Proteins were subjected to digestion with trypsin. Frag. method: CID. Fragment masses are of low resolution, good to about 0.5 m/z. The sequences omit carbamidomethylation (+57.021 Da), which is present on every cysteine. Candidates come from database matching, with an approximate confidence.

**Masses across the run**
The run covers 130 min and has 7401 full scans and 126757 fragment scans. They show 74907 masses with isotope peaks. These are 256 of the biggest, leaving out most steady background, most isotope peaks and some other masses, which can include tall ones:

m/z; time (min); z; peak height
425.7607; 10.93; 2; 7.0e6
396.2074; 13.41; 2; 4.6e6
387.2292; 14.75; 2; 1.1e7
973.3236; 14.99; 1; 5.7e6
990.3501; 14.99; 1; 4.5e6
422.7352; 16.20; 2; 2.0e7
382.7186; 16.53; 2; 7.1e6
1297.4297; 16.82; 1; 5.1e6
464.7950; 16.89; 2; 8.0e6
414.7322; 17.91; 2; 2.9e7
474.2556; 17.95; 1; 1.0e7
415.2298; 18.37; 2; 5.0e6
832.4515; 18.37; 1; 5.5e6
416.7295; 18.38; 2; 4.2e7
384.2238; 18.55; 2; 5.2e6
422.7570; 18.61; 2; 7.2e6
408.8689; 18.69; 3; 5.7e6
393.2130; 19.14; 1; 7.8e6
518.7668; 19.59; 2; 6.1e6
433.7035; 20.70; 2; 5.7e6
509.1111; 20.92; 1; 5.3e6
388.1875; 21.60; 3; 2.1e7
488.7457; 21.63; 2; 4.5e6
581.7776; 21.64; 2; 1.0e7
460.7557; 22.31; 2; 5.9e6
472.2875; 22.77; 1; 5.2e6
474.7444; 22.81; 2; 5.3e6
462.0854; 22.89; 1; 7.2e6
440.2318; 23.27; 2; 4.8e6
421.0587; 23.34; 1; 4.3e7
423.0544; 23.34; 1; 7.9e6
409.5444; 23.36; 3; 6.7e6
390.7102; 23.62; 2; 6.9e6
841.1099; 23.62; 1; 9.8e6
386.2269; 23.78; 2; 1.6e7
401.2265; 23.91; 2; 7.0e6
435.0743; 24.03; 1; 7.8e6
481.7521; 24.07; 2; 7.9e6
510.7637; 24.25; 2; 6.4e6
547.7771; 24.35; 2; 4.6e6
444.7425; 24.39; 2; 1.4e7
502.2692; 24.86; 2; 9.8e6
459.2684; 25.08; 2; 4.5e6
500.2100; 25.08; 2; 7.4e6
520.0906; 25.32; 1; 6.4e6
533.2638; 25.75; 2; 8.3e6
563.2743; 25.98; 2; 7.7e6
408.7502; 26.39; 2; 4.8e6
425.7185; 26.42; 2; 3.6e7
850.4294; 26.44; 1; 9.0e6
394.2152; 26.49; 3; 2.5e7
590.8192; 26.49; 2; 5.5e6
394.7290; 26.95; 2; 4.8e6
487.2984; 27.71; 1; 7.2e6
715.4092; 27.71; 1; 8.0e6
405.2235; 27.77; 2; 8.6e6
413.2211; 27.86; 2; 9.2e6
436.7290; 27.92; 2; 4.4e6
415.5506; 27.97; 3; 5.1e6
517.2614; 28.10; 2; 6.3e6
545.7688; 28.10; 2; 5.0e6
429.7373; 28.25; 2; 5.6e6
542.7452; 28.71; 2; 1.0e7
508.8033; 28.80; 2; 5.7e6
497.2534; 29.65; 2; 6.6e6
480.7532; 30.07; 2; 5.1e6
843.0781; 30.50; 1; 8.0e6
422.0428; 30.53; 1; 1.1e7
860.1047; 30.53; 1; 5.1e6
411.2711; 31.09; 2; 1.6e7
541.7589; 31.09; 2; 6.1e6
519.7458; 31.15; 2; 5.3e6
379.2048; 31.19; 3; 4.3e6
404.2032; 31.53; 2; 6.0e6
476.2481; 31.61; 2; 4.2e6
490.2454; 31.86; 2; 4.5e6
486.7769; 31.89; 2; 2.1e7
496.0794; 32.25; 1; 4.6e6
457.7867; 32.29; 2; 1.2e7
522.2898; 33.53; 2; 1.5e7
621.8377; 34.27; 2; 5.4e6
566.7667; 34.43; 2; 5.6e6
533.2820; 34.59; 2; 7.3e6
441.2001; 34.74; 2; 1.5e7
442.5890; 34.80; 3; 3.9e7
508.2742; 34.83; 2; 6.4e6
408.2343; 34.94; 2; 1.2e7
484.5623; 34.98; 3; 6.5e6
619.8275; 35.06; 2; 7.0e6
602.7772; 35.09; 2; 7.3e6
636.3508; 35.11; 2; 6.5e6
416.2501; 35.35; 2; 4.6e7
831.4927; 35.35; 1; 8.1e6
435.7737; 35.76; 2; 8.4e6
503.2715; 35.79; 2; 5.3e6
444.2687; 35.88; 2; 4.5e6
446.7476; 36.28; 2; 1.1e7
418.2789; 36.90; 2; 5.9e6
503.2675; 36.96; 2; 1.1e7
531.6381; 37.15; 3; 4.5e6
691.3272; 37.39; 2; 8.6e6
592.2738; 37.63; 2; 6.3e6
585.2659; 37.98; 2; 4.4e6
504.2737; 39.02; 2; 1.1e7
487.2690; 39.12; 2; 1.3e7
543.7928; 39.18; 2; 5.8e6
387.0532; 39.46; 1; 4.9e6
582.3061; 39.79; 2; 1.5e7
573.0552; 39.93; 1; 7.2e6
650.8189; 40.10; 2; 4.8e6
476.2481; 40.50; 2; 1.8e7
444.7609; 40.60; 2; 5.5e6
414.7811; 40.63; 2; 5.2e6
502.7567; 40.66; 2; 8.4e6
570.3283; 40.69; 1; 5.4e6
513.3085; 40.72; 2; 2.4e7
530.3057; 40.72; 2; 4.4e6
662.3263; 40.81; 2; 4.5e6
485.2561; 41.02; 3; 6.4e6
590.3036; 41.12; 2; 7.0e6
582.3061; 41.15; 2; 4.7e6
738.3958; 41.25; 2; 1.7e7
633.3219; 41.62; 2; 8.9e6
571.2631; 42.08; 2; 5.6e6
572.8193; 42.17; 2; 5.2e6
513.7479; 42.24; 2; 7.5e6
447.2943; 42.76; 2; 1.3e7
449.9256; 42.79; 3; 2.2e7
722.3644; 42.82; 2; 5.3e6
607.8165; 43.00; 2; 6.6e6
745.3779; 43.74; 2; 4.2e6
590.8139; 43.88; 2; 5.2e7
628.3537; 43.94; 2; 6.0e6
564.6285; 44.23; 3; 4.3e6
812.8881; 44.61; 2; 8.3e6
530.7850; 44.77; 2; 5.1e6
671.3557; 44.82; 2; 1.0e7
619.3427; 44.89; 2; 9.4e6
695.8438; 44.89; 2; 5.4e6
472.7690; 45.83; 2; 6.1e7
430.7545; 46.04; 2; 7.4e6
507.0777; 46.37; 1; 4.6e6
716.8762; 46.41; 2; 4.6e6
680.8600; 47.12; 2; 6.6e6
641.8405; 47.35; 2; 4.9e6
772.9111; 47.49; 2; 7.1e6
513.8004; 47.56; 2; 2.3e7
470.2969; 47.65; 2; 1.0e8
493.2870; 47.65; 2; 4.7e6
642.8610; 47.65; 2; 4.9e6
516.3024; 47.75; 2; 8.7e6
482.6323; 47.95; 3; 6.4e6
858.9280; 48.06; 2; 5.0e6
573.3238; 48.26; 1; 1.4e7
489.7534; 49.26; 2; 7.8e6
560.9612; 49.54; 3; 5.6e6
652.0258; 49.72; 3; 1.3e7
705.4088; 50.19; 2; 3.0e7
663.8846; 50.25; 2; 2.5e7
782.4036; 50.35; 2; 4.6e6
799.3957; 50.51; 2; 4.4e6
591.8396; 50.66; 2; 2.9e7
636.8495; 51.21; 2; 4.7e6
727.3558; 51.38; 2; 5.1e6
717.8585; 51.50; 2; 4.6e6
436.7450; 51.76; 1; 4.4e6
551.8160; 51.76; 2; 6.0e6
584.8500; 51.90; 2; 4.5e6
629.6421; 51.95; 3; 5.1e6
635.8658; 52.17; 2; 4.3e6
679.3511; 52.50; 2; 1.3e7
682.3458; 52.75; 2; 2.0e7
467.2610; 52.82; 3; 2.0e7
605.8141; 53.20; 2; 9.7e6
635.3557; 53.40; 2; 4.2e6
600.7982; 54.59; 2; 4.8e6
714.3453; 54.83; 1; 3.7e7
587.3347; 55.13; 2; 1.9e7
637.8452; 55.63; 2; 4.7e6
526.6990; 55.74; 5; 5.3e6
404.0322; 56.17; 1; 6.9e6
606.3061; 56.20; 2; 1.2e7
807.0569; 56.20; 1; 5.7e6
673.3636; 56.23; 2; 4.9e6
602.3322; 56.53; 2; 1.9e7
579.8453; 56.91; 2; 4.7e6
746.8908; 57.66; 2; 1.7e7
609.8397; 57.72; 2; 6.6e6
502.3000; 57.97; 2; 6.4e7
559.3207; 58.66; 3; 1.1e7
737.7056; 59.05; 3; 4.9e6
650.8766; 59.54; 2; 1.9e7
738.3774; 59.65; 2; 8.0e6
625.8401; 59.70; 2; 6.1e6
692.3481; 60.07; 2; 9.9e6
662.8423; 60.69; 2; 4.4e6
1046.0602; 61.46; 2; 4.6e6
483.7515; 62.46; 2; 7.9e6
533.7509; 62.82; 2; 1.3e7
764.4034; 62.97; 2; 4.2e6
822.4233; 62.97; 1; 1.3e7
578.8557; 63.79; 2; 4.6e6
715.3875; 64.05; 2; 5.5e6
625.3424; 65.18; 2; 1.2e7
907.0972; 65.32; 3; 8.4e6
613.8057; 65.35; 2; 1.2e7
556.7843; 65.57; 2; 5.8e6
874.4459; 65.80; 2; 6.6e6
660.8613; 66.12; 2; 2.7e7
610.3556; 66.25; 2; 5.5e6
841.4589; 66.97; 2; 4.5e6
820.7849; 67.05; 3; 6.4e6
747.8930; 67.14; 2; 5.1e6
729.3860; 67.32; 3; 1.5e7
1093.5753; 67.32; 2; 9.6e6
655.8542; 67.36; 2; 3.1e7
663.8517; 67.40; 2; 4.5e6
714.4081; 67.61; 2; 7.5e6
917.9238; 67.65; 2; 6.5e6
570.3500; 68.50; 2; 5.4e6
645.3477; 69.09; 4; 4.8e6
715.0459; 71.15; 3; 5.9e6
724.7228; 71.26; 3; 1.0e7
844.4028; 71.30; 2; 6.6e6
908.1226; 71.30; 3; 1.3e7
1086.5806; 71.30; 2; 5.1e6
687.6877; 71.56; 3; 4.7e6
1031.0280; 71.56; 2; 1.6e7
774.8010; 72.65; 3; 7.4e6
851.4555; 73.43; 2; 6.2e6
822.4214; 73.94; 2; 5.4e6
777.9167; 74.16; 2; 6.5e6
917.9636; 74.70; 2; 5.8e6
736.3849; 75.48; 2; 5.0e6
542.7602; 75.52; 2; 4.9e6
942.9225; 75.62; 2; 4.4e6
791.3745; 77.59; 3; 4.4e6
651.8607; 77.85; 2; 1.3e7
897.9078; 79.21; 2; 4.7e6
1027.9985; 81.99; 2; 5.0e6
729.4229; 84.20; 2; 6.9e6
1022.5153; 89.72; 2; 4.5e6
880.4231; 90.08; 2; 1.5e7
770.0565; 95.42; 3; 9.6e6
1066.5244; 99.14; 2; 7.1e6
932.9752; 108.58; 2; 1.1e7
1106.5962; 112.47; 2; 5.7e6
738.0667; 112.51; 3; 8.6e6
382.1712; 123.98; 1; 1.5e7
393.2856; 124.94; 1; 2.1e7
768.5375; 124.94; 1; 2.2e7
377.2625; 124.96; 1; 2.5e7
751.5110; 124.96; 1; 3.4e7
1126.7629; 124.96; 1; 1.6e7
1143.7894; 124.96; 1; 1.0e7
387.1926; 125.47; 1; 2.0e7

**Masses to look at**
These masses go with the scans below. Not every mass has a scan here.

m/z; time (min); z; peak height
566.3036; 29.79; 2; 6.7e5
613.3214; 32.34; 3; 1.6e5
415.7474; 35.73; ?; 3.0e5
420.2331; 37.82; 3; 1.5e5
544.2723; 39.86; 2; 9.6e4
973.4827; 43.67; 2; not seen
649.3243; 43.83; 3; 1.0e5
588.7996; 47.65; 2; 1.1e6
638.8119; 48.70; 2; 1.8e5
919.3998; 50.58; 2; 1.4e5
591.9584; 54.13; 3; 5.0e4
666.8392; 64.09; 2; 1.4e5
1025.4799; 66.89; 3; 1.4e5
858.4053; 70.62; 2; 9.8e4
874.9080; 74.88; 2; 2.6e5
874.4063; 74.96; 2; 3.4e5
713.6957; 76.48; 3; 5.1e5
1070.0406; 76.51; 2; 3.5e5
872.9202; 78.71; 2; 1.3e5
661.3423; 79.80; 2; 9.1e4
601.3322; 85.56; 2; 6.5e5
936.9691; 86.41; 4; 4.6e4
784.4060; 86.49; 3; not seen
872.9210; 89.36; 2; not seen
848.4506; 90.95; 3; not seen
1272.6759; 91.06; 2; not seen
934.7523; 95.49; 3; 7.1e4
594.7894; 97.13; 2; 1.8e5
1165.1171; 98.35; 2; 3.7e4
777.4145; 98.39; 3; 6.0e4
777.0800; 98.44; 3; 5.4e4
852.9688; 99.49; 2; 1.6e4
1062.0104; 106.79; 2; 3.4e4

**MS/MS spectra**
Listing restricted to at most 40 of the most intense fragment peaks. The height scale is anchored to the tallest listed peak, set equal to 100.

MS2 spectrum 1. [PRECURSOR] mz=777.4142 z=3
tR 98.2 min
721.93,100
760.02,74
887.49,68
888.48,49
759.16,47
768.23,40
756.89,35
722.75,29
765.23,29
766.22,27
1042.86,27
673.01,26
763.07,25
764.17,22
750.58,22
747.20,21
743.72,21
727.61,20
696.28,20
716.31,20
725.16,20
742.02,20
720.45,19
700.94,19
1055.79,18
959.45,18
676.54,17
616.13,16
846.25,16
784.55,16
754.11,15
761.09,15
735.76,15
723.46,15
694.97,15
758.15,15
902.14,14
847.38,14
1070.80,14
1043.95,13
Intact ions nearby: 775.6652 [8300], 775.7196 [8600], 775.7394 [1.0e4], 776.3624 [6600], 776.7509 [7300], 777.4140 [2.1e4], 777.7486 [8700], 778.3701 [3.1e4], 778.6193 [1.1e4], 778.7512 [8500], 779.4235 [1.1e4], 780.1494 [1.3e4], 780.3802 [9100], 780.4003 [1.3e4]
Peaks accounted for: 887.49 [y8+], 721.93 [b14++], 888.48 [y8+ 13C]
Shortlist:
- ELDGLLSDDSLANVPFLVLGNK picked at isotope +1 - 55%

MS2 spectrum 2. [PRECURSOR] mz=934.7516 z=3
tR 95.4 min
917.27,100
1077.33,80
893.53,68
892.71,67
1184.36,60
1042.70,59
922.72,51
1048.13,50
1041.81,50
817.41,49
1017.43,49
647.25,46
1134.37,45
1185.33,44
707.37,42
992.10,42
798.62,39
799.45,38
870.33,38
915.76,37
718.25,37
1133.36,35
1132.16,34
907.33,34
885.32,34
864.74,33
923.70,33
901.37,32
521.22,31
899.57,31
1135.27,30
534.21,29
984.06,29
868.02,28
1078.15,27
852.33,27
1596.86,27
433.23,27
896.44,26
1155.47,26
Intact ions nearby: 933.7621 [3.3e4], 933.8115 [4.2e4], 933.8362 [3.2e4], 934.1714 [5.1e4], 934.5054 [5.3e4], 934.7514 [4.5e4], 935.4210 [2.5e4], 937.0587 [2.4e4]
Peaks accounted for: 521.22 [y4+], 707.37 [y6+ +SV], 870.33 [y7+ +Y], 1017.43 [y8+ +F], 885.32 [y14++], 647.25 [b12++], 892.71 [b16++], 1048.13 [b18++ +FY], 852.33 [y7-H2O+], 1132.16 [b20-H2O++]
Shortlist:
- SPDALNSFISEMSNQYFYSVDMQK picked at isotope +1 - 60%

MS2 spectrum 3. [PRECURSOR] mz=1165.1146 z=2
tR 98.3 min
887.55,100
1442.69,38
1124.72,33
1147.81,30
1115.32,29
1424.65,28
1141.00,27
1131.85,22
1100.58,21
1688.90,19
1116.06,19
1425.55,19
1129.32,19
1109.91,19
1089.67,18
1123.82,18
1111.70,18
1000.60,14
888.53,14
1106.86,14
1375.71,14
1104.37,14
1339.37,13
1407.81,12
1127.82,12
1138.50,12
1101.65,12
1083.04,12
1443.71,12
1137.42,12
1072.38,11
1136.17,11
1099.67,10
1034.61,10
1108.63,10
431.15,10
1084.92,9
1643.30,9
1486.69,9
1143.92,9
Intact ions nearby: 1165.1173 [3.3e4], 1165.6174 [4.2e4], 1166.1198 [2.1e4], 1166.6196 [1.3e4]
Peaks accounted for: 431.15 [y4+], 887.55 [y8+], 1100.58 [y10+ +NV], 1486.69 [y14+], 1688.90 [y16+ +SD], 1442.69 [b14+], 1424.65 [b14-H2O+], 888.53 [y8+ 13C], 1101.65 [y10+ 13C], 1425.55 [b14-H2O+ 13C], 1443.71 [b14+ 13C]
Shortlist:
- ELDGLLSDDSLANVPFLVLGNK - 60%

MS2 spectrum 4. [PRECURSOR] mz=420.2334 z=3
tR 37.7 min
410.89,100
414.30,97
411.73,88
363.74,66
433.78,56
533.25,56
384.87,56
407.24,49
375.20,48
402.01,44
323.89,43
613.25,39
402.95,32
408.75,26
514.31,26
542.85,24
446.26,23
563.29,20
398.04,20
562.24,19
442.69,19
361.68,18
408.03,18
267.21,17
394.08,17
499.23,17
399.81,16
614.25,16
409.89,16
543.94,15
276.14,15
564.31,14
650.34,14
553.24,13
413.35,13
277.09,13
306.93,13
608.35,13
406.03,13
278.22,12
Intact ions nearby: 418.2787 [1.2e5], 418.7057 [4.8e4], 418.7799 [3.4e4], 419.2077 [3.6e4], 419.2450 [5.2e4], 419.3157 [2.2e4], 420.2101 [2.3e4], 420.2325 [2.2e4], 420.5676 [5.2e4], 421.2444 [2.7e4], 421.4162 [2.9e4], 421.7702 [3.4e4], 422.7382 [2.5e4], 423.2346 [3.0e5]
Peaks accounted for: 375.20 [y3+ +ISR], 446.26 [y4+ +A], 533.25 [y5+ +S], 323.89 [y6++ +L], 402.01 [y8++ +GV], 613.25 [b7+], 363.74 [b8++ +L], 407.24 [b9++ +S], 442.69 [b10++ +A], 499.23 [b11++ +I], 514.31 [b6+ or y11-H2O++], 542.85 [b12++ or y12-H2O++], 414.30 [prec-H2O+++], 614.25 [b7+ 13C]
Shortlist:
- RGDAGGVLSAISR - 99%

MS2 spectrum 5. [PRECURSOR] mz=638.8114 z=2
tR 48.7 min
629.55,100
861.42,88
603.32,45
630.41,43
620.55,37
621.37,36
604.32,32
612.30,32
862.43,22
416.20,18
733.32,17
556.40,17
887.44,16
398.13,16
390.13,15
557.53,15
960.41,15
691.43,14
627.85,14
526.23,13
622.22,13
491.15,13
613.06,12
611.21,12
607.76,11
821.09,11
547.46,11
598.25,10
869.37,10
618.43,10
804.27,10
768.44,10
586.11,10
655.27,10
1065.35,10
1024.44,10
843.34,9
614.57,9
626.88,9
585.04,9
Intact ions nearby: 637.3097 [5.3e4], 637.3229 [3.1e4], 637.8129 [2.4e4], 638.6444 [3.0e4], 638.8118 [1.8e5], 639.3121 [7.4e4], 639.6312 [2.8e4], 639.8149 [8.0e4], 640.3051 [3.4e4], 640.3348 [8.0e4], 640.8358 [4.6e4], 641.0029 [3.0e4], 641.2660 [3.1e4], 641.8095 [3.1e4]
Peaks accounted for: 390.13 [y3+ +HSF], 491.15 [y4+ +T], 604.32 [y5+ +L], 733.32 [y6+ +E], 804.27 [y7+ +A], 861.42 [y8+ +G], 960.41 [y9+ +V], 416.20 [b5+], 887.44 [b10+], 1024.44 [b11+ +H], 556.40 [b12++ +S], 843.34 [y8-H2O+], 398.13 [b5-H2O+], 526.23 [b7-H2O+], 655.27 [b8-H2O+], 768.44 [b9-H2O+], 869.37 [b10-H2O+], 629.55 [prec-H2O++], 862.43 [y8+ 13C]
Shortlist:
- SGTAVGAELTHSF - 99%

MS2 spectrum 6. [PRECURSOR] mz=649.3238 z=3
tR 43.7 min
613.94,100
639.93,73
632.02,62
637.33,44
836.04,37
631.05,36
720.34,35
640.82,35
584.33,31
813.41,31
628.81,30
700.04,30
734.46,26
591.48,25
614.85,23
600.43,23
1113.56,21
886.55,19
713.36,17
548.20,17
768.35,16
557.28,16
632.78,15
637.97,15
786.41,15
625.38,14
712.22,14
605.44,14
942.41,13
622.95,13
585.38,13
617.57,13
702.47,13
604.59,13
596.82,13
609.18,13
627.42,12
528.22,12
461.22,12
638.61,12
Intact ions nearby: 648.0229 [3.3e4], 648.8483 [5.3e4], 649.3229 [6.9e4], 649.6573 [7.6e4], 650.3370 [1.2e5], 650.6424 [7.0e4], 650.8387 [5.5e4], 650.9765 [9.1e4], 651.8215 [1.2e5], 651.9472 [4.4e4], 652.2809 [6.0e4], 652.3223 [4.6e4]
Peaks accounted for: 461.22 [y4+], 548.20 [y5+ +S], 720.34 [y7+ +AT], 631.05 [y12++], 1113.56 [b11+], 613.94 [b12++ +I], 700.04 [b14++ +AT], 836.04 [b17++ +SNA], 886.55 [b18++ +T], 734.46 [b15-H2O++], 557.28 [b6+ or b11++]
Shortlist:
- VASNQGEELGQIATSNATR - 90%

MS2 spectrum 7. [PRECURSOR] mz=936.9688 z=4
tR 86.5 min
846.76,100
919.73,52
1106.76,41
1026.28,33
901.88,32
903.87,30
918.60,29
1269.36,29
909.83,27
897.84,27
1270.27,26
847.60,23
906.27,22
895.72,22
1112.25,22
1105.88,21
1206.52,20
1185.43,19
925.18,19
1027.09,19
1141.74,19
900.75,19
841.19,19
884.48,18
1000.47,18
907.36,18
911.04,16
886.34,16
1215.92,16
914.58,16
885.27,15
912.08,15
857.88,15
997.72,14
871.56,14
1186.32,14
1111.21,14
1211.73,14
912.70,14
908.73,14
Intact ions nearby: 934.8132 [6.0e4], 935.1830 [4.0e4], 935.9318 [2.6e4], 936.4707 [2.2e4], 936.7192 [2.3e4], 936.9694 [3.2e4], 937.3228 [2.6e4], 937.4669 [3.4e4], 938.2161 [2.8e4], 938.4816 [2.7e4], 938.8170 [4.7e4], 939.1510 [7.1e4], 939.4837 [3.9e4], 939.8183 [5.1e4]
Peaks accounted for: 997.72 [y18++], 1141.74 [y21++ +ACG], 1185.43 [y22++ +S], 1269.36 [y24++ +PA], 1206.52 [b10+], 901.88 [b17-H2O++], 846.76 [y24+++ or b15++], 1026.28 [y19++ or b19++]
Shortlist:
- NLFHAVYVFDPASACGAETIDTILSLHQDSVPVR picked at isotope +2 - 70%

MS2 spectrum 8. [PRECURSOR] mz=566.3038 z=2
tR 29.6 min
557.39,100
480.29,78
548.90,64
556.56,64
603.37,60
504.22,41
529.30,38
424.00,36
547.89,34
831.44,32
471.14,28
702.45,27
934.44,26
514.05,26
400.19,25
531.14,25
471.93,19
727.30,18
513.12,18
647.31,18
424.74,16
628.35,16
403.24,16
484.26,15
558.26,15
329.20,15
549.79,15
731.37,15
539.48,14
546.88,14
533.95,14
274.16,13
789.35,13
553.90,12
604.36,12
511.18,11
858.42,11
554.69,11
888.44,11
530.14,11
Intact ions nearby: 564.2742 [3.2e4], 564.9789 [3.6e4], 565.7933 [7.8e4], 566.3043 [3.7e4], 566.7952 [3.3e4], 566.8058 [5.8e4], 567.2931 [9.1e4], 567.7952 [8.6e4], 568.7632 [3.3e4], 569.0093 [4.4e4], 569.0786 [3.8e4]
Peaks accounted for: 274.16 [y2+ +VR], 403.24 [y3+ +E], 504.22 [y4+ +T], 603.37 [y5+ +V], 702.45 [y6+ +V], 831.44 [y7+ +E], 480.29 [y8++ +Q], 529.30 [b5+], 628.35 [b6+ +V], 858.42 [b8+ +TE], 511.18 [b5-H2O+], 557.39 [prec-H2O++], 530.14 [b5+ 13C], 604.36 [y5+ 13C]
Shortlist:
- TAQEVVTEVR - 99%

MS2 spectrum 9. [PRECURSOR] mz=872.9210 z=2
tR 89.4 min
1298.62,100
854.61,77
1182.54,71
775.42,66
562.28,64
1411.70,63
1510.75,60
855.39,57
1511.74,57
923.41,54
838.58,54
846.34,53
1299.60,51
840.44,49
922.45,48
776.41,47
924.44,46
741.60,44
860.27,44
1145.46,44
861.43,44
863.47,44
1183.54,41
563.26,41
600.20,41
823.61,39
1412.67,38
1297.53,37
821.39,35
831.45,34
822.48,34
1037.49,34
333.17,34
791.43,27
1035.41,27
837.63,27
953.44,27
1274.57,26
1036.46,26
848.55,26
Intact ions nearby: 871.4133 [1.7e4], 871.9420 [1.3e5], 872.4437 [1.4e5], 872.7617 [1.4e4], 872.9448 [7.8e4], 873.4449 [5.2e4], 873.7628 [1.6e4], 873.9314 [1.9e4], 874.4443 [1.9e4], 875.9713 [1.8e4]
Peaks accounted for: 562.28 [y6+], 775.42 [y9+ +GGV], 1037.49 [y11+ +MM], 1299.60 [y13+ +DF], 821.39 [b7-H2O+], 953.44 [b8-NH3+], 333.17 [y3+ or b3+], 1412.67 [y14+ or b14+]
Shortlist:
- NFAIDFMMGGVSAAVSK - 90%

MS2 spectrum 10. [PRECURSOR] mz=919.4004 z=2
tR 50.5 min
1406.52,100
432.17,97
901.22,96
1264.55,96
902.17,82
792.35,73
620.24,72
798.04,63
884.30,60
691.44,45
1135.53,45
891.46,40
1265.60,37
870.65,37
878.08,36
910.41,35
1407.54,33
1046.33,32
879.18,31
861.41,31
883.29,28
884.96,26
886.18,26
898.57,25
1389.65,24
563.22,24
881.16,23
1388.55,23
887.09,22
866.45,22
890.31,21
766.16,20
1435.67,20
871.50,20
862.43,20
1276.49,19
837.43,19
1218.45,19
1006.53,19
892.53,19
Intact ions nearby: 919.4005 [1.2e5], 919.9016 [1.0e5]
Peaks accounted for: 432.17 [y4+], 563.22 [y5+ +M], 620.24 [y6+ +G], 691.44 [y7+ +A], 792.35 [y8+ +T], 891.46 [y9+ +V], 1006.53 [y10+ +D], 1135.53 [y11+ +E], 1264.55 [y12+ +E], 798.04 [y15++ +CGI], 1046.33 [b9+], 1218.45 [b11+ +TA], 1406.52 [b13+ +GM], 1388.55 [b13-H2O+], 910.41 [prec-H2O++], 892.53 [y9+ 13C], 1265.60 [y12+ 13C], 1407.54 [b13+ 13C]
Shortlist:
- NECGIEEDVTAGMPSTK - 99%

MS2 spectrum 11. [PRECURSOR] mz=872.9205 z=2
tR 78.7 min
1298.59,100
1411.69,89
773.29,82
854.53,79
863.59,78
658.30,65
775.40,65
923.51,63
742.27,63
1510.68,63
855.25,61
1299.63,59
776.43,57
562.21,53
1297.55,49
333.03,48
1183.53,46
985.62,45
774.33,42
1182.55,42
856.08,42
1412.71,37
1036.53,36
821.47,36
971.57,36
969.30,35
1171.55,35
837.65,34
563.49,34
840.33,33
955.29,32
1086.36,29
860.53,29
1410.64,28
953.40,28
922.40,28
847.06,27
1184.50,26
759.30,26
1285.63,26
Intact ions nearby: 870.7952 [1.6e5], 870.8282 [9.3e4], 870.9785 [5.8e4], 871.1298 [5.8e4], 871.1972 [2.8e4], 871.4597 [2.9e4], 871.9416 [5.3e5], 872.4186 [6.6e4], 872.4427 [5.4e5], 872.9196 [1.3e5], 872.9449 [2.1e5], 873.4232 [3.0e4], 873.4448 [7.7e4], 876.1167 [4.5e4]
Same precursor as scan 9, but 11 min earlier. Shared peaks include that scan's y6+, y9+ and y13+.
Peaks accounted for: 562.21 [y6+], 775.40 [y9+ +GGV], 1299.63 [y13+], 742.27 [y15++ +AI], 1183.53 [b11+], 821.47 [b7-H2O+], 953.40 [b8-NH3+], 333.03 [b3+ or y3+], 863.59 [prec-H2O++]
Shortlist:
- NFAIDFMMGGVSAAVSK - 85%

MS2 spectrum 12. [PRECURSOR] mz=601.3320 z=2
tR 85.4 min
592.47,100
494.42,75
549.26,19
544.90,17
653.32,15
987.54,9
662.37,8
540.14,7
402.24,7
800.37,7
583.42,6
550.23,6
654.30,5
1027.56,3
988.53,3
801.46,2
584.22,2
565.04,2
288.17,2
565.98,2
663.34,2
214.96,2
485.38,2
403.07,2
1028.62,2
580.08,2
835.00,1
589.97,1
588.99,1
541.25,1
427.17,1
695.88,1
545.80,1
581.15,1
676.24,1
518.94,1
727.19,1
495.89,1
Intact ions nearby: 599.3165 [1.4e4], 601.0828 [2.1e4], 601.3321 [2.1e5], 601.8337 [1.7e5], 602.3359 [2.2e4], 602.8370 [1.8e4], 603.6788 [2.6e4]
Peaks accounted for: 288.17 [y2+ +LR], 402.24 [y3+ +N], 549.26 [y4+ +F], 662.37 [y5+ +L], 987.54 [y8+ +PDL], 494.42 [y8++], 544.90 [y9++ +T], 540.14 [b5+], 653.32 [b6+ +L], 800.37 [b7+ +F], 1027.56 [b9+ +NL], 592.47 [prec-H2O++], 403.07 [y3+ 13C], 541.25 [b5+ 13C], 550.23 [y4+ 13C], 654.30 [b6+ 13C], 663.34 [y5+ 13C], 801.46 [b7+ 13C], 988.53 [y8+ 13C], 1028.62 [b9+ 13C]
Shortlist:
- [Acetyl]-ATPDLLFNLR - 99%

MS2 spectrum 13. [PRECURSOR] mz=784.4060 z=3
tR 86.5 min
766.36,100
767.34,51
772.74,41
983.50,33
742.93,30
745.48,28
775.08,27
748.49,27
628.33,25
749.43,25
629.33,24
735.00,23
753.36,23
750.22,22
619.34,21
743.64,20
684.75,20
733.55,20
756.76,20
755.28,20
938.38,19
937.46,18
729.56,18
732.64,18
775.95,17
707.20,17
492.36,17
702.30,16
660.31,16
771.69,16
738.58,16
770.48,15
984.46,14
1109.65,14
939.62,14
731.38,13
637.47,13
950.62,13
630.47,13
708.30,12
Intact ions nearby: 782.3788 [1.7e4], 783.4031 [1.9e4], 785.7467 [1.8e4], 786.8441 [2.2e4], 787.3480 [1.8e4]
Peaks accounted for: 660.31 [y6+], 983.50 [y9+ +PLL], 492.36 [y9++], 772.74 [y14++], 684.75 [b12++], 733.55 [b13++ +P], 628.33 [b11++ or b6-NH3+], 984.46 [y9+ 13C]
Shortlist:
- CLQSVGYNAVYLPLLADDLAR - 40%

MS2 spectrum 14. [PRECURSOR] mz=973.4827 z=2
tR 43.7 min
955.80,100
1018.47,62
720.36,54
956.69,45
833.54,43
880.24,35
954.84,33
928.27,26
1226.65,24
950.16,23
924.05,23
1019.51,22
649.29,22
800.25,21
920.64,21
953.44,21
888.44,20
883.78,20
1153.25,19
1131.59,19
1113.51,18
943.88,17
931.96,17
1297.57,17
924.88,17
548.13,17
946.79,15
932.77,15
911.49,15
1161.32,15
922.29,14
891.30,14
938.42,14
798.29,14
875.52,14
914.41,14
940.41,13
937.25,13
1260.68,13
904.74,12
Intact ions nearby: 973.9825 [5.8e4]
Same neutral mass as scan 6, in a different charge state and at about the same time. The peaks in common include scan 6's b11+, y5+ and y7+.
Peaks accounted for: 548.13 [y5+], 649.29 [y6+ +T], 720.36 [y7+ +A], 833.54 [y8+ +I], 1018.47 [y10+ +GQ], 1131.59 [y11+ +L], 1260.68 [y12+ +E], 888.44 [y17++], 924.05 [y18++ +A], 928.27 [b9+], 1113.51 [b11+ +GQ], 1226.65 [b12+ +I], 1297.57 [b13+ +A], 798.29 [b8-NH3+], 1019.51 [y10+ 13C]
Shortlist:
- VASNQGEELGQIATSNATR - 99%

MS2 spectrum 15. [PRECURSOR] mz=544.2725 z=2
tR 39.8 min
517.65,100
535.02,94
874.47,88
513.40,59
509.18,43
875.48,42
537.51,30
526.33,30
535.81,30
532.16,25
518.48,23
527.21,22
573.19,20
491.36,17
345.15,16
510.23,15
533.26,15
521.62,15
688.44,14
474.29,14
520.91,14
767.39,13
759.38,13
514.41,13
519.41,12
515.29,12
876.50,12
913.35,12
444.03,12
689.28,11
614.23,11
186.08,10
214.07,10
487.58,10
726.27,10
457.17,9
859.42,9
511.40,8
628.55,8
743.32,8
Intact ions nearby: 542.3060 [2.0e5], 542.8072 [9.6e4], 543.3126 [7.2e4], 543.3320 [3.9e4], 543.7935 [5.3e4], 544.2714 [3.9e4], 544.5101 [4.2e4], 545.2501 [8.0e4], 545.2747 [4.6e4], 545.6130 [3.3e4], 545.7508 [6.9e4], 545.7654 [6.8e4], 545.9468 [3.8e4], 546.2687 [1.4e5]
Peaks accounted for: 345.15 [y3+ +GLR], 474.29 [y4+ +E], 573.19 [y5+ +V], 759.38 [y7+ +DA], 874.47 [y8+ +D], 487.58 [y9++ +V], 214.07 [b2+ +NV], 444.03 [b4+ +DD], 614.23 [b6+ +AV], 743.32 [b7+ +E], 913.35 [b9+ +GL], 457.17 [y4-NH3+], 726.27 [b7-NH3+], 186.08 [a2+], 535.02 [prec-H2O++], 875.48 [y8+ 13C]
Shortlist:
- NVDDAVEGLR - 99%

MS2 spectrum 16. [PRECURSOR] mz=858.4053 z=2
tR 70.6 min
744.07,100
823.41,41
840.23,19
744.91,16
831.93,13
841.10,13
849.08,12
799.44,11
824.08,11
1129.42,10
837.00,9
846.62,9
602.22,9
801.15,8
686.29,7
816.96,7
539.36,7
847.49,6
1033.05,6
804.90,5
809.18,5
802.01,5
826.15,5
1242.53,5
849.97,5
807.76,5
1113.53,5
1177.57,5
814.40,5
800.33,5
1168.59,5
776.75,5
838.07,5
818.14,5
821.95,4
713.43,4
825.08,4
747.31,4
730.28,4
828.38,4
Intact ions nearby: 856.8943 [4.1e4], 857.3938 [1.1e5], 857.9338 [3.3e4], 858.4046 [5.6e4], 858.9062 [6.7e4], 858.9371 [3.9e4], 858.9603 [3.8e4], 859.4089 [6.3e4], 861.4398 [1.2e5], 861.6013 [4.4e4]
Peaks accounted for: 539.36 [y4+], 686.29 [y5+ +F], 799.44 [y6+ +L], 1129.42 [y10+], 1242.53 [y11+ +L], 1177.57 [b12+]
Shortlist:
- ESGAELGSSVLFFGCR - 90%

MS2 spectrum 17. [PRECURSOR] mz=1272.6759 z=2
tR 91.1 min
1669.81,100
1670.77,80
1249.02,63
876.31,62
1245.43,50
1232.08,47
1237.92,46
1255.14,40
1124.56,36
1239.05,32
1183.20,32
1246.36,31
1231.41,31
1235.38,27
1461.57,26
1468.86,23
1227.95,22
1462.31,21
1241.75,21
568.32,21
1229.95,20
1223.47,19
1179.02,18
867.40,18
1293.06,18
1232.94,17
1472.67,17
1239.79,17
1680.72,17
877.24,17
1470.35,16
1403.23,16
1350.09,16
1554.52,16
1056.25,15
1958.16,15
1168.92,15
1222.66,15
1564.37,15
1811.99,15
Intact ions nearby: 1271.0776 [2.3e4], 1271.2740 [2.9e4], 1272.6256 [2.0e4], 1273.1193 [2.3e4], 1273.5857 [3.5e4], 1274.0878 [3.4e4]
Peaks accounted for: 568.32 [y6+], 867.40 [y9+ +VSI], 1124.56 [y12+ +AGE], 1237.92 [y13+ +I], 1056.25 [y21++], 876.31 [b8+], 1472.67 [b14-H2O+], 877.24 [b8+ 13C], 1239.05 [y13+ 13C]
Shortlist:
- TTMVPAFQSLETIAGEVSIAPVPGK picked at isotope +1 - 60%

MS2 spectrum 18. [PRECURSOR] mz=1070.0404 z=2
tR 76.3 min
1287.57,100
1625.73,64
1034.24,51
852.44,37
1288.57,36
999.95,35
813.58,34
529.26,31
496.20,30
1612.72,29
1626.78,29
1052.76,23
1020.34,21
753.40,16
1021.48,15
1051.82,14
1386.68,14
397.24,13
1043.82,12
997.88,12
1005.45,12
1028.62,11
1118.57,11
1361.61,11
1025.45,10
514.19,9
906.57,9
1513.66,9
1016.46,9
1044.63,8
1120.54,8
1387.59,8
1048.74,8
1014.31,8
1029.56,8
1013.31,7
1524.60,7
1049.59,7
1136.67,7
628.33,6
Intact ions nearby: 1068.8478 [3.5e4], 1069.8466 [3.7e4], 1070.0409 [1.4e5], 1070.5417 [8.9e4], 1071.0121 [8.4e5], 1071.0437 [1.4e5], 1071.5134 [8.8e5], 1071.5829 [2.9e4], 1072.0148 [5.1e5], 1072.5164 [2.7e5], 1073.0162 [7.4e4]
Peaks accounted for: 1020.34 [y8+], 1287.57 [y11+ +PAV], 1386.68 [y12+ +V], 1625.73 [y15+ +PAA], 813.58 [y15++], 906.57 [y17++ +SV], 1013.31 [y19++ +TL], 514.19 [b5+], 753.40 [b8+ +PAA], 852.44 [b9+ +V], 397.24 [b4-H2O+], 496.20 [b5-H2O+], 1021.48 [y8+ 13C], 1288.57 [y11+ 13C], 1387.59 [y12+ 13C], 1626.78 [y15+ 13C]
Shortlist:
- [Acetyl]-ATLSVPAAVPAVAEDCEQLR - 90%

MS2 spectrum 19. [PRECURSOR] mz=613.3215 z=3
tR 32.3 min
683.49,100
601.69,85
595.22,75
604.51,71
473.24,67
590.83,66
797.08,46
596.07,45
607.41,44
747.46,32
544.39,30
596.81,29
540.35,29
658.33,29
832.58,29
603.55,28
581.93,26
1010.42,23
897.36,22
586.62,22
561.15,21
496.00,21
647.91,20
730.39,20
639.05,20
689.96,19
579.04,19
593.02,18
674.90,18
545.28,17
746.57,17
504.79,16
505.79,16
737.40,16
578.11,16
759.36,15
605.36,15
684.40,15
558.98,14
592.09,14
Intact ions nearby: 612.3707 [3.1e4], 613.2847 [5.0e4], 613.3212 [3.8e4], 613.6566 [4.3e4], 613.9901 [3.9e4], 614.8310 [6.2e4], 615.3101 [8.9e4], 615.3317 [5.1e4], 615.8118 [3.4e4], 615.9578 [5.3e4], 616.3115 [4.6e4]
Peaks accounted for: 473.24 [y5+], 544.39 [y6+ +A], 658.33 [y7+ +N], 759.36 [y8+ +T], 504.79 [b11++], 540.35 [b12++ +A], 590.83 [b13++ +T], 647.91 [b14++ +N], 683.49 [b15++ +A], 747.46 [b17++ +GA], 797.08 [b18++ +V], 832.58 [b19++ +A], 581.93 [b13-H2O++], 607.41 [prec-H2O+++]
Shortlist:
- GATVLAEHSAAATNAGAVAR - 90%

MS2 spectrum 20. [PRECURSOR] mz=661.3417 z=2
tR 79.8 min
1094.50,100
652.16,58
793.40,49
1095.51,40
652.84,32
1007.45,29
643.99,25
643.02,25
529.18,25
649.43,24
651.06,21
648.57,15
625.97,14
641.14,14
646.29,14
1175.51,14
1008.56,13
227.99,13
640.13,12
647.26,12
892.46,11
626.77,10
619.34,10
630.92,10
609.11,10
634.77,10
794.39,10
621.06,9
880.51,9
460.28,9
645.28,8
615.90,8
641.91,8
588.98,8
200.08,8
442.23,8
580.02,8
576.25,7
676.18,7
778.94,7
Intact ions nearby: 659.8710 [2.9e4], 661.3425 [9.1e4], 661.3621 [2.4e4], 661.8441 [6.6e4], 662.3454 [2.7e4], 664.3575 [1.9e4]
Peaks accounted for: 460.28 [y4+], 646.29 [y5+ +W], 793.40 [y6+ +F], 892.46 [y7+ +V], 1007.45 [y8+ +D], 1094.50 [y9+ +S], 227.99 [b2+ +NL], 529.18 [b5+ +SDV], 676.18 [b6+ +F], 1175.51 [b10+], 442.23 [y4-H2O+], 200.08 [a2+], 652.16 [prec-H2O++], 794.39 [y6+ 13C], 1008.56 [y8+ 13C], 1095.51 [y9+ 13C]
Shortlist:
- NLSDVFWEAIK - 99%

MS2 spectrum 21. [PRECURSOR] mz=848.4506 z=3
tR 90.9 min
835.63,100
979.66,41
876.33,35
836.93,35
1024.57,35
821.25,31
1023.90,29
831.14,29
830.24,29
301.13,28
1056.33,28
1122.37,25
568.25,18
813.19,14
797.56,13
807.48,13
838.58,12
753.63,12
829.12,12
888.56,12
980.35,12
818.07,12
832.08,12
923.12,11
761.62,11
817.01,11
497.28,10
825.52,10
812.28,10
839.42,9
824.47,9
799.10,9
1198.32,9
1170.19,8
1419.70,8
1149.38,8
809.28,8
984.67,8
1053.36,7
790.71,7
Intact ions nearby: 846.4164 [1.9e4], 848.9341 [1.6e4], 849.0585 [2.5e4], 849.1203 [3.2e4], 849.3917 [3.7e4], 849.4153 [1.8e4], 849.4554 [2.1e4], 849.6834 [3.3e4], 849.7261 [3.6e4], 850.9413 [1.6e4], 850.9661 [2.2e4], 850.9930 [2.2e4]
Peaks accounted for: 301.13 [y3+ +PGK], 497.28 [y5+ +PV], 568.25 [y6+ +A], 1053.36 [y11+], 790.71 [y16++], 1056.33 [y21++], 876.33 [b8+], 1419.70 [b13+], 888.56 [b17++], 1023.90 [b20++ +SIA], 1122.37 [b22++ +PV], 825.52 [y17-H2O++], 923.12 [b18-H2O++], 979.66 [b19-H2O++]
Shortlist:
- TTMVPAFQSLETIAGEVSIAPVPGK - 90%

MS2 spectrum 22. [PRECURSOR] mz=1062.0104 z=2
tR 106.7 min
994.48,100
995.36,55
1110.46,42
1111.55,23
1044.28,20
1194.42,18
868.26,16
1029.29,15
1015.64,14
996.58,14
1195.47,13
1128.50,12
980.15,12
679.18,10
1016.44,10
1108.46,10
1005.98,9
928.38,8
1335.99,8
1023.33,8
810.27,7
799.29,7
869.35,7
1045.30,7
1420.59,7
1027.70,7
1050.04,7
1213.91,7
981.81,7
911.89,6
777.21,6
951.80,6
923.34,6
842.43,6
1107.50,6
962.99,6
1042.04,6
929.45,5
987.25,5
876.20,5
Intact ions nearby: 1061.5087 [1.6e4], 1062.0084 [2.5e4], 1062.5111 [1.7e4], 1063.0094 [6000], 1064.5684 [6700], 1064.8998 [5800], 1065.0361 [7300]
Peaks accounted for: 679.18 [y5+], 810.27 [y6+ +M], 994.48 [y8+ +PS], 1107.50 [y9+ +I], 1194.42 [y10+ +S], 799.29 [b7+], 928.38 [b8+ +E], 1015.64 [b9+ +S], 1128.50 [b10+ +I], 1110.46 [b10-H2O+], 929.45 [b8+ 13C], 995.36 [y8+ 13C], 1195.47 [y10+ 13C]
Shortlist:
- DSLEQLLESIPSMFENNR picked at isotope +1 - 90%

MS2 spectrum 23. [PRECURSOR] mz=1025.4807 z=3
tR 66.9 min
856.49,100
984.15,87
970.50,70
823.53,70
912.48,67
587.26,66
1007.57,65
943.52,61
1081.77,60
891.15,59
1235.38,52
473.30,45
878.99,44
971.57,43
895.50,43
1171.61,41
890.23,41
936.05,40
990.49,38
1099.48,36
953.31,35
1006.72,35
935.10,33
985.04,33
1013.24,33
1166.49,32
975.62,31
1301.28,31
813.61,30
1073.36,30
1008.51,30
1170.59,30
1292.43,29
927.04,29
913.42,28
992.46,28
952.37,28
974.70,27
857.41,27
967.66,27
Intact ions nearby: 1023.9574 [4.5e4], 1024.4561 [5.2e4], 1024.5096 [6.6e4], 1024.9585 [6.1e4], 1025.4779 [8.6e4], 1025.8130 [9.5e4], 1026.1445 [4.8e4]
Peaks accounted for: 473.30 [y4+], 587.26 [y5+ +N], 856.49 [y8+ +PTA], 970.50 [y9+ +N], 1099.48 [y10+ +E], 1170.59 [y11+ +A], 1081.77 [y19++], 1166.49 [y21++ +AV], 912.48 [b9+], 878.99 [b16++], 952.37 [b17++ +F], 1301.28 [b24++], 1007.57 [b10-H2O+], 943.52 [b17-H2O++], 1292.43 [b24-H2O++], 857.41 [y8+ 13C], 913.42 [b9+ 13C], 971.57 [y9+ 13C]
Shortlist:
- EALENNAAVLEEEENTFAENPTANPTQK picked at isotope +1 - 90%

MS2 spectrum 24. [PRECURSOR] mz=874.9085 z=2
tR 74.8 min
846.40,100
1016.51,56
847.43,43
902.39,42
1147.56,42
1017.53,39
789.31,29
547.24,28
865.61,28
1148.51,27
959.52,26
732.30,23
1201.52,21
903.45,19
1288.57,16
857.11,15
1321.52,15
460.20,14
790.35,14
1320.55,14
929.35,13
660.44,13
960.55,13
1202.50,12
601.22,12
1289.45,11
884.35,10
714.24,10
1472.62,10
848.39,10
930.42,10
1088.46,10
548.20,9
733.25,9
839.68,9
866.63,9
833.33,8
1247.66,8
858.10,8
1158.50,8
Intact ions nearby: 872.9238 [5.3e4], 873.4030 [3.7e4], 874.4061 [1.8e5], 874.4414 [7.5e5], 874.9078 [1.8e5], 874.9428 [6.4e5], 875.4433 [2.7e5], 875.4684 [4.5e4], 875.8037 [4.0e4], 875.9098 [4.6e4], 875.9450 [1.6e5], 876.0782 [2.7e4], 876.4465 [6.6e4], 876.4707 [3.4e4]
Peaks accounted for: 929.35 [y7+], 1320.55 [y10+ +YNN], 1321.52 [b12-H2O+], 865.61 [prec-H2O++], 930.42 [y7+ 13C]
Shortlist:
- DGVGVYNNPFFEYAR picked at isotope +1 - 30%

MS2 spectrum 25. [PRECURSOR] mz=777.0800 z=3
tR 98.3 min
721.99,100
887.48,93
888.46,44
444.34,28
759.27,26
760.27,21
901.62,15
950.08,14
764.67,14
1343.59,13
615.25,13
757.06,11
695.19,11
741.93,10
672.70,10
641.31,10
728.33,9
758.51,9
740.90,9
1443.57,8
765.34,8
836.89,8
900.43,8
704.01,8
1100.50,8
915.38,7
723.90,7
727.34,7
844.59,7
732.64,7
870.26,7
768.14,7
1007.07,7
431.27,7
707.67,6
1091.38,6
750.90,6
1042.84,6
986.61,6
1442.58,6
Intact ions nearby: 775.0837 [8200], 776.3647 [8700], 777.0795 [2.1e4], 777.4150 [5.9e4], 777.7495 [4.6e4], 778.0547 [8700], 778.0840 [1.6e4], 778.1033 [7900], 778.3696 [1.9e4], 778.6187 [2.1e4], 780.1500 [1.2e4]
Peaks accounted for: 431.27 [y4+], 887.48 [y8+], 444.34 [y8++], 901.62 [y17++], 641.31 [b6+], 728.33 [b7+ +S], 615.25 [b12++], 1343.59 [b13+ +N], 672.70 [b13++], 1442.58 [b14+ +V], 721.99 [b14++], 900.43 [b17++ +PFL], 950.08 [b18++ +V], 888.46 [y8+ 13C]
Shortlist:
- ELDGLLSDDSLANVPFLVLGNK - 90%

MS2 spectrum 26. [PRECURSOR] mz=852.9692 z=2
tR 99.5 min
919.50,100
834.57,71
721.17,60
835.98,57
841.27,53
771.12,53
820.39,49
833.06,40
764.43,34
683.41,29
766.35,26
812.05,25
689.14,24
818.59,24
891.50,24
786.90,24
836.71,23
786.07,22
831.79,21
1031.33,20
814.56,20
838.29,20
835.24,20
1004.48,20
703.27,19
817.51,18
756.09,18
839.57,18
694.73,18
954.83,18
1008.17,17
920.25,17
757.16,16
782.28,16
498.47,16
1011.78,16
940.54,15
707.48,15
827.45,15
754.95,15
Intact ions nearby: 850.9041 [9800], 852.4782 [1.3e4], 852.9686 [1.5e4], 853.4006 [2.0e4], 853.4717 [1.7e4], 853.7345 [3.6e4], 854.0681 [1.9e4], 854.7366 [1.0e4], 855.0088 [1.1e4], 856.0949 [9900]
Peaks accounted for: 820.39 [y7+], 891.50 [y8+ +A], 1004.48 [y9+ +L], 814.56 [b9+]
Shortlist:
- SVADSLGALAWVAFLGK - 45%

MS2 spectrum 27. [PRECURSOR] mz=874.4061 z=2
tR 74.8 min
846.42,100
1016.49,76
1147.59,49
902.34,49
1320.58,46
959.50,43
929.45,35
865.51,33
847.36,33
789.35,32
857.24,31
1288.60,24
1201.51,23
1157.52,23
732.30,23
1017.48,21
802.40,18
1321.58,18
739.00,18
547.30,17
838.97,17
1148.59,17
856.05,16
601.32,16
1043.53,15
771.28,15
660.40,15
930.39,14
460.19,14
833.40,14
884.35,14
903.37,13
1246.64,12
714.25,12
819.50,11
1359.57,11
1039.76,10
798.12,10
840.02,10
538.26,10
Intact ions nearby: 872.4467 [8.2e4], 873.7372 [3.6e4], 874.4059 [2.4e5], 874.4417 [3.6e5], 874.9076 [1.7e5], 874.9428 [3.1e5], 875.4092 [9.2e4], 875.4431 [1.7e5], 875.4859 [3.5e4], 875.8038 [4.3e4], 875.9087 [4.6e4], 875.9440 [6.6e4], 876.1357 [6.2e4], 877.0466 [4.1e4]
Peaks accounted for: 538.26 [y4+], 929.45 [y7+ +PFF], 1043.53 [y8+ +N], 1157.52 [y9+ +N], 1320.58 [y10+ +Y], 739.00 [y12++ +GV], 819.50 [b8+], 802.40 [b8-NH3+], 865.51 [prec-H2O++], 930.39 [y7+ 13C]
Shortlist:
- DGVGVYNNPFFEYAR - 90%

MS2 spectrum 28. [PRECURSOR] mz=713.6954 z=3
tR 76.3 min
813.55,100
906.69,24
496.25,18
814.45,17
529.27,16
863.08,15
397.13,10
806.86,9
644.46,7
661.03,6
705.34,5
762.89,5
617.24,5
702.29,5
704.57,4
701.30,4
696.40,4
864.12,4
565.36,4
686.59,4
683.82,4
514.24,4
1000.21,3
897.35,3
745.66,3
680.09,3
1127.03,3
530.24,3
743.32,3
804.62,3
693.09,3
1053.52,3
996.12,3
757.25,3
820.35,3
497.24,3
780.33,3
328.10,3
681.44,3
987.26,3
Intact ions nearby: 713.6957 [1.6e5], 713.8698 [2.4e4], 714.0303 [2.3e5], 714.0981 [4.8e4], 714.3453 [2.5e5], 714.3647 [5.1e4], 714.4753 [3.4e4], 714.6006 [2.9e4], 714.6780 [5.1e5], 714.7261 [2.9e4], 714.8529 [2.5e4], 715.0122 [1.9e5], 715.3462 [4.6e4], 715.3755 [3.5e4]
Same neutral mass as scan 18, at another charge and at about the same time. Recurring here: scan 18's b5+, y15++ and y17++.
Peaks accounted for: 705.34 [y5+], 820.35 [y6+ +D], 644.46 [y11++], 813.55 [y15++], 863.08 [y16++ +V], 906.69 [y17++ +S], 328.10 [b3+ +[Acetyl]-ATL], 514.24 [b5+ +SV], 397.13 [b4-H2O+], 496.25 [b5-H2O+], 497.24 [b5-H2O+ 13C]
Shortlist:
- [Acetyl]-ATLSVPAAVPAVAEDCEQLR - 90%

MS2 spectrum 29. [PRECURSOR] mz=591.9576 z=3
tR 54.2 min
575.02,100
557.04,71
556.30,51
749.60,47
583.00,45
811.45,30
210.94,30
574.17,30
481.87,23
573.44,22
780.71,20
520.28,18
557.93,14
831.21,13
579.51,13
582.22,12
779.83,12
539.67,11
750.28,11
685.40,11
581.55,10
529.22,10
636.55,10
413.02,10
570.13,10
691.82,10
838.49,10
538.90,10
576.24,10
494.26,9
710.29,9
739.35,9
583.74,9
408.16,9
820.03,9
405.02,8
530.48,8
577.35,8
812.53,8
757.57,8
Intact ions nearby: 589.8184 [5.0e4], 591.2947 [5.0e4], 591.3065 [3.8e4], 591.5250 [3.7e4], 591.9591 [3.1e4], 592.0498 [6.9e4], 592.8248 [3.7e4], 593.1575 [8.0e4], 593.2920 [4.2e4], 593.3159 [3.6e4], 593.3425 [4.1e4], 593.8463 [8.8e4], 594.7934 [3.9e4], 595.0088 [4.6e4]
Peaks accounted for: 494.26 [y4+], 811.45 [y7+ +AFV], 583.00 [y10++ +QKP], 691.82 [y12++ +SM], 749.60 [y13++ +D], 831.21 [y14++ +Y], 812.53 [y7+ 13C]
Shortlist:
- IYDSMQKPAFVFDGR - 90%

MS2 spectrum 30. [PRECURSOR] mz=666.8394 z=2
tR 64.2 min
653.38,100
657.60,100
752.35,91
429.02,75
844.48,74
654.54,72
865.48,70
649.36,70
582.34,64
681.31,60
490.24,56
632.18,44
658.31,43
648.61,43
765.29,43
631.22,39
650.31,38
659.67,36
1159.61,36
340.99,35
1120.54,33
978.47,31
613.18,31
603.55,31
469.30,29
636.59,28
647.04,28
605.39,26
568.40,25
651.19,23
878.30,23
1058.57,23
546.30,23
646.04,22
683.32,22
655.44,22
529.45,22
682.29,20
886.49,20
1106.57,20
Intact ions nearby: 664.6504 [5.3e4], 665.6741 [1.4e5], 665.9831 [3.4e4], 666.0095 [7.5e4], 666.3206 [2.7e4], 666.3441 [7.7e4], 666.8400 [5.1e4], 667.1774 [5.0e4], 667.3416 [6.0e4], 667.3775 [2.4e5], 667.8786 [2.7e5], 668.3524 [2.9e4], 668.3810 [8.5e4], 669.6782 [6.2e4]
Peaks accounted for: 650.31 [y5+], 765.29 [y6+ +D], 878.30 [y7+ +L], 1120.54 [y9+ +EL], 568.40 [b5+], 683.32 [b6+ +D], 657.60 [prec-H2O++]
Shortlist:
- IVELLDDLCDK - 90%

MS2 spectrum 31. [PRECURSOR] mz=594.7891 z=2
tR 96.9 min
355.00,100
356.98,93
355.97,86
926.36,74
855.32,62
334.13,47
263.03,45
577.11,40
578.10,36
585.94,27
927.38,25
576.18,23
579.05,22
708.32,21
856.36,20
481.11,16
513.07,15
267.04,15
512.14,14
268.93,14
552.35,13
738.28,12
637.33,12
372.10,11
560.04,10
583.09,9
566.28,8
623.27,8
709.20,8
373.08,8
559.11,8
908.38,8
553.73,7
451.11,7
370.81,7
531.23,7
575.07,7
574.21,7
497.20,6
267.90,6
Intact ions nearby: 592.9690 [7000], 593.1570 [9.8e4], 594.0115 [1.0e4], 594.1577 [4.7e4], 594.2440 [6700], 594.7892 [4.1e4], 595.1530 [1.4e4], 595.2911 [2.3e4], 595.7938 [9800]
Peaks accounted for: 263.03 [y2+ +PF], 334.13 [y3+ +A], 481.11 [y4+ +F], 552.35 [y5+ +A], 623.27 [y6+ +A], 738.28 [y7+ +D], 451.11 [b4+], 566.28 [b5+ +D], 637.33 [b6+ +A], 708.32 [b7+ +A], 855.32 [b8+ +F], 926.36 [b9+ +A], 908.38 [b9-H2O+], 585.94 [prec-H2O++], 709.20 [b7+ 13C], 856.36 [b8+ 13C], 927.38 [b9+ 13C]
Shortlist:
- FGFVDAAFAPF - 99%

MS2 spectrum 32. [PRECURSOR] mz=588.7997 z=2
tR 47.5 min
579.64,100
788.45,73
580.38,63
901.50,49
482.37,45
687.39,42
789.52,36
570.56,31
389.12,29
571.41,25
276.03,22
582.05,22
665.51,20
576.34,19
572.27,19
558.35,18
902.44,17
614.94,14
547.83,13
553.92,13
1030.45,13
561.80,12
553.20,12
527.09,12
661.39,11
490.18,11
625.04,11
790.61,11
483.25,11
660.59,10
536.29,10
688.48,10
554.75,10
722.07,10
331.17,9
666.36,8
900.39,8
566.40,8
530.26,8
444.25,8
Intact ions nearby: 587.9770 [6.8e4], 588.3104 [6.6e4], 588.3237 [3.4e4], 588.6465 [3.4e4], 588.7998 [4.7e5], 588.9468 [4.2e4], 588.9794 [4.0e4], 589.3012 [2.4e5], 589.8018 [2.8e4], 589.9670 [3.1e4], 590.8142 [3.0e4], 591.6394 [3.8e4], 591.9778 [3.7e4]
Peaks accounted for: 331.17 [y3+ +ALK], 444.25 [y4+ +L], 558.35 [y5+ +N], 687.39 [y6+ +E], 788.45 [y7+ +T], 901.50 [y8+ +L], 276.03 [b2+ +CD], 389.12 [b3+ +L], 490.18 [b4+ +T], 1030.45 [b9+], 900.39 [b8-NH3+], 579.64 [prec-H2O++], 688.48 [y6+ 13C], 789.52 [y7+ 13C], 902.44 [y8+ 13C]
Shortlist:
- CDLTENLALK - 99%

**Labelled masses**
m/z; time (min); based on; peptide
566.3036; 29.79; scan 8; TAQEVVTEVR
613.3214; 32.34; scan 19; GATVLAEHSAAATNAGAVAR
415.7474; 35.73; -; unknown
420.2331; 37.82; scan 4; RGDAGGVLSAISR
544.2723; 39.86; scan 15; NVDDAVEGLR
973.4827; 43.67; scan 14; VASNQGEELGQIATSNATR
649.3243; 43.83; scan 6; VASNQGEELGQIATSNATR
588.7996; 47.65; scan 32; CDLTENLALK
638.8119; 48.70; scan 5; SGTAVGAELTHSF
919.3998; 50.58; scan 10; NECGIEEDVTAGMPSTK
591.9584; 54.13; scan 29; IYDSMQKPAFVFDGR
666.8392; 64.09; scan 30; IVELLDDLCDK
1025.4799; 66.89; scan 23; EALENNAAVLEEEENTFAENPTANPTQK picked at isotope +1
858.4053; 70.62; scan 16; ESGAELGSSVLFFGCR
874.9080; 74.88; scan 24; DGVGVYNNPFFEYAR picked at isotope +1 (only a guess)
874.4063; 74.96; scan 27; DGVGVYNNPFFEYAR
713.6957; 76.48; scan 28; [Acetyl]-ATLSVPAAVPAVAEDCEQLR
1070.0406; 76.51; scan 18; [Acetyl]-ATLSVPAAVPAVAEDCEQLR
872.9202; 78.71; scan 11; NFAIDFMMGGVSAAVSK
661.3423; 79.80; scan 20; NLSDVFWEAIK
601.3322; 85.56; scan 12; [Acetyl]-ATPDLLFNLR
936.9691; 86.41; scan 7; NLFHAVYVFDPASACGAETIDTILSLHQDSVPVR picked at isotope +2 (uncertain)
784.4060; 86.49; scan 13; CLQSVGYNAVYLPLLADDLAR (only a guess)
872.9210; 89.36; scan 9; NFAIDFMMGGVSAAVSK
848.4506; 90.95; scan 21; TTMVPAFQSLETIAGEVSIAPVPGK
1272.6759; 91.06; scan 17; TTMVPAFQSLETIAGEVSIAPVPGK picked at isotope +1 (uncertain)
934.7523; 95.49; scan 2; SPDALNSFISEMSNQYFYSVDMQK picked at isotope +1 (uncertain)
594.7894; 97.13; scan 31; FGFVDAAFAPF
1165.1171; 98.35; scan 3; ELDGLLSDDSLANVPFLVLGNK (uncertain)
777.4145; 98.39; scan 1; ELDGLLSDDSLANVPFLVLGNK picked at isotope +1 (uncertain)
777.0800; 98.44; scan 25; ELDGLLSDDSLANVPFLVLGNK
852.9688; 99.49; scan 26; SVADSLGALAWVAFLGK (only a guess)
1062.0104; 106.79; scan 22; DSLEQLLESIPSMFENNR picked at isotope +1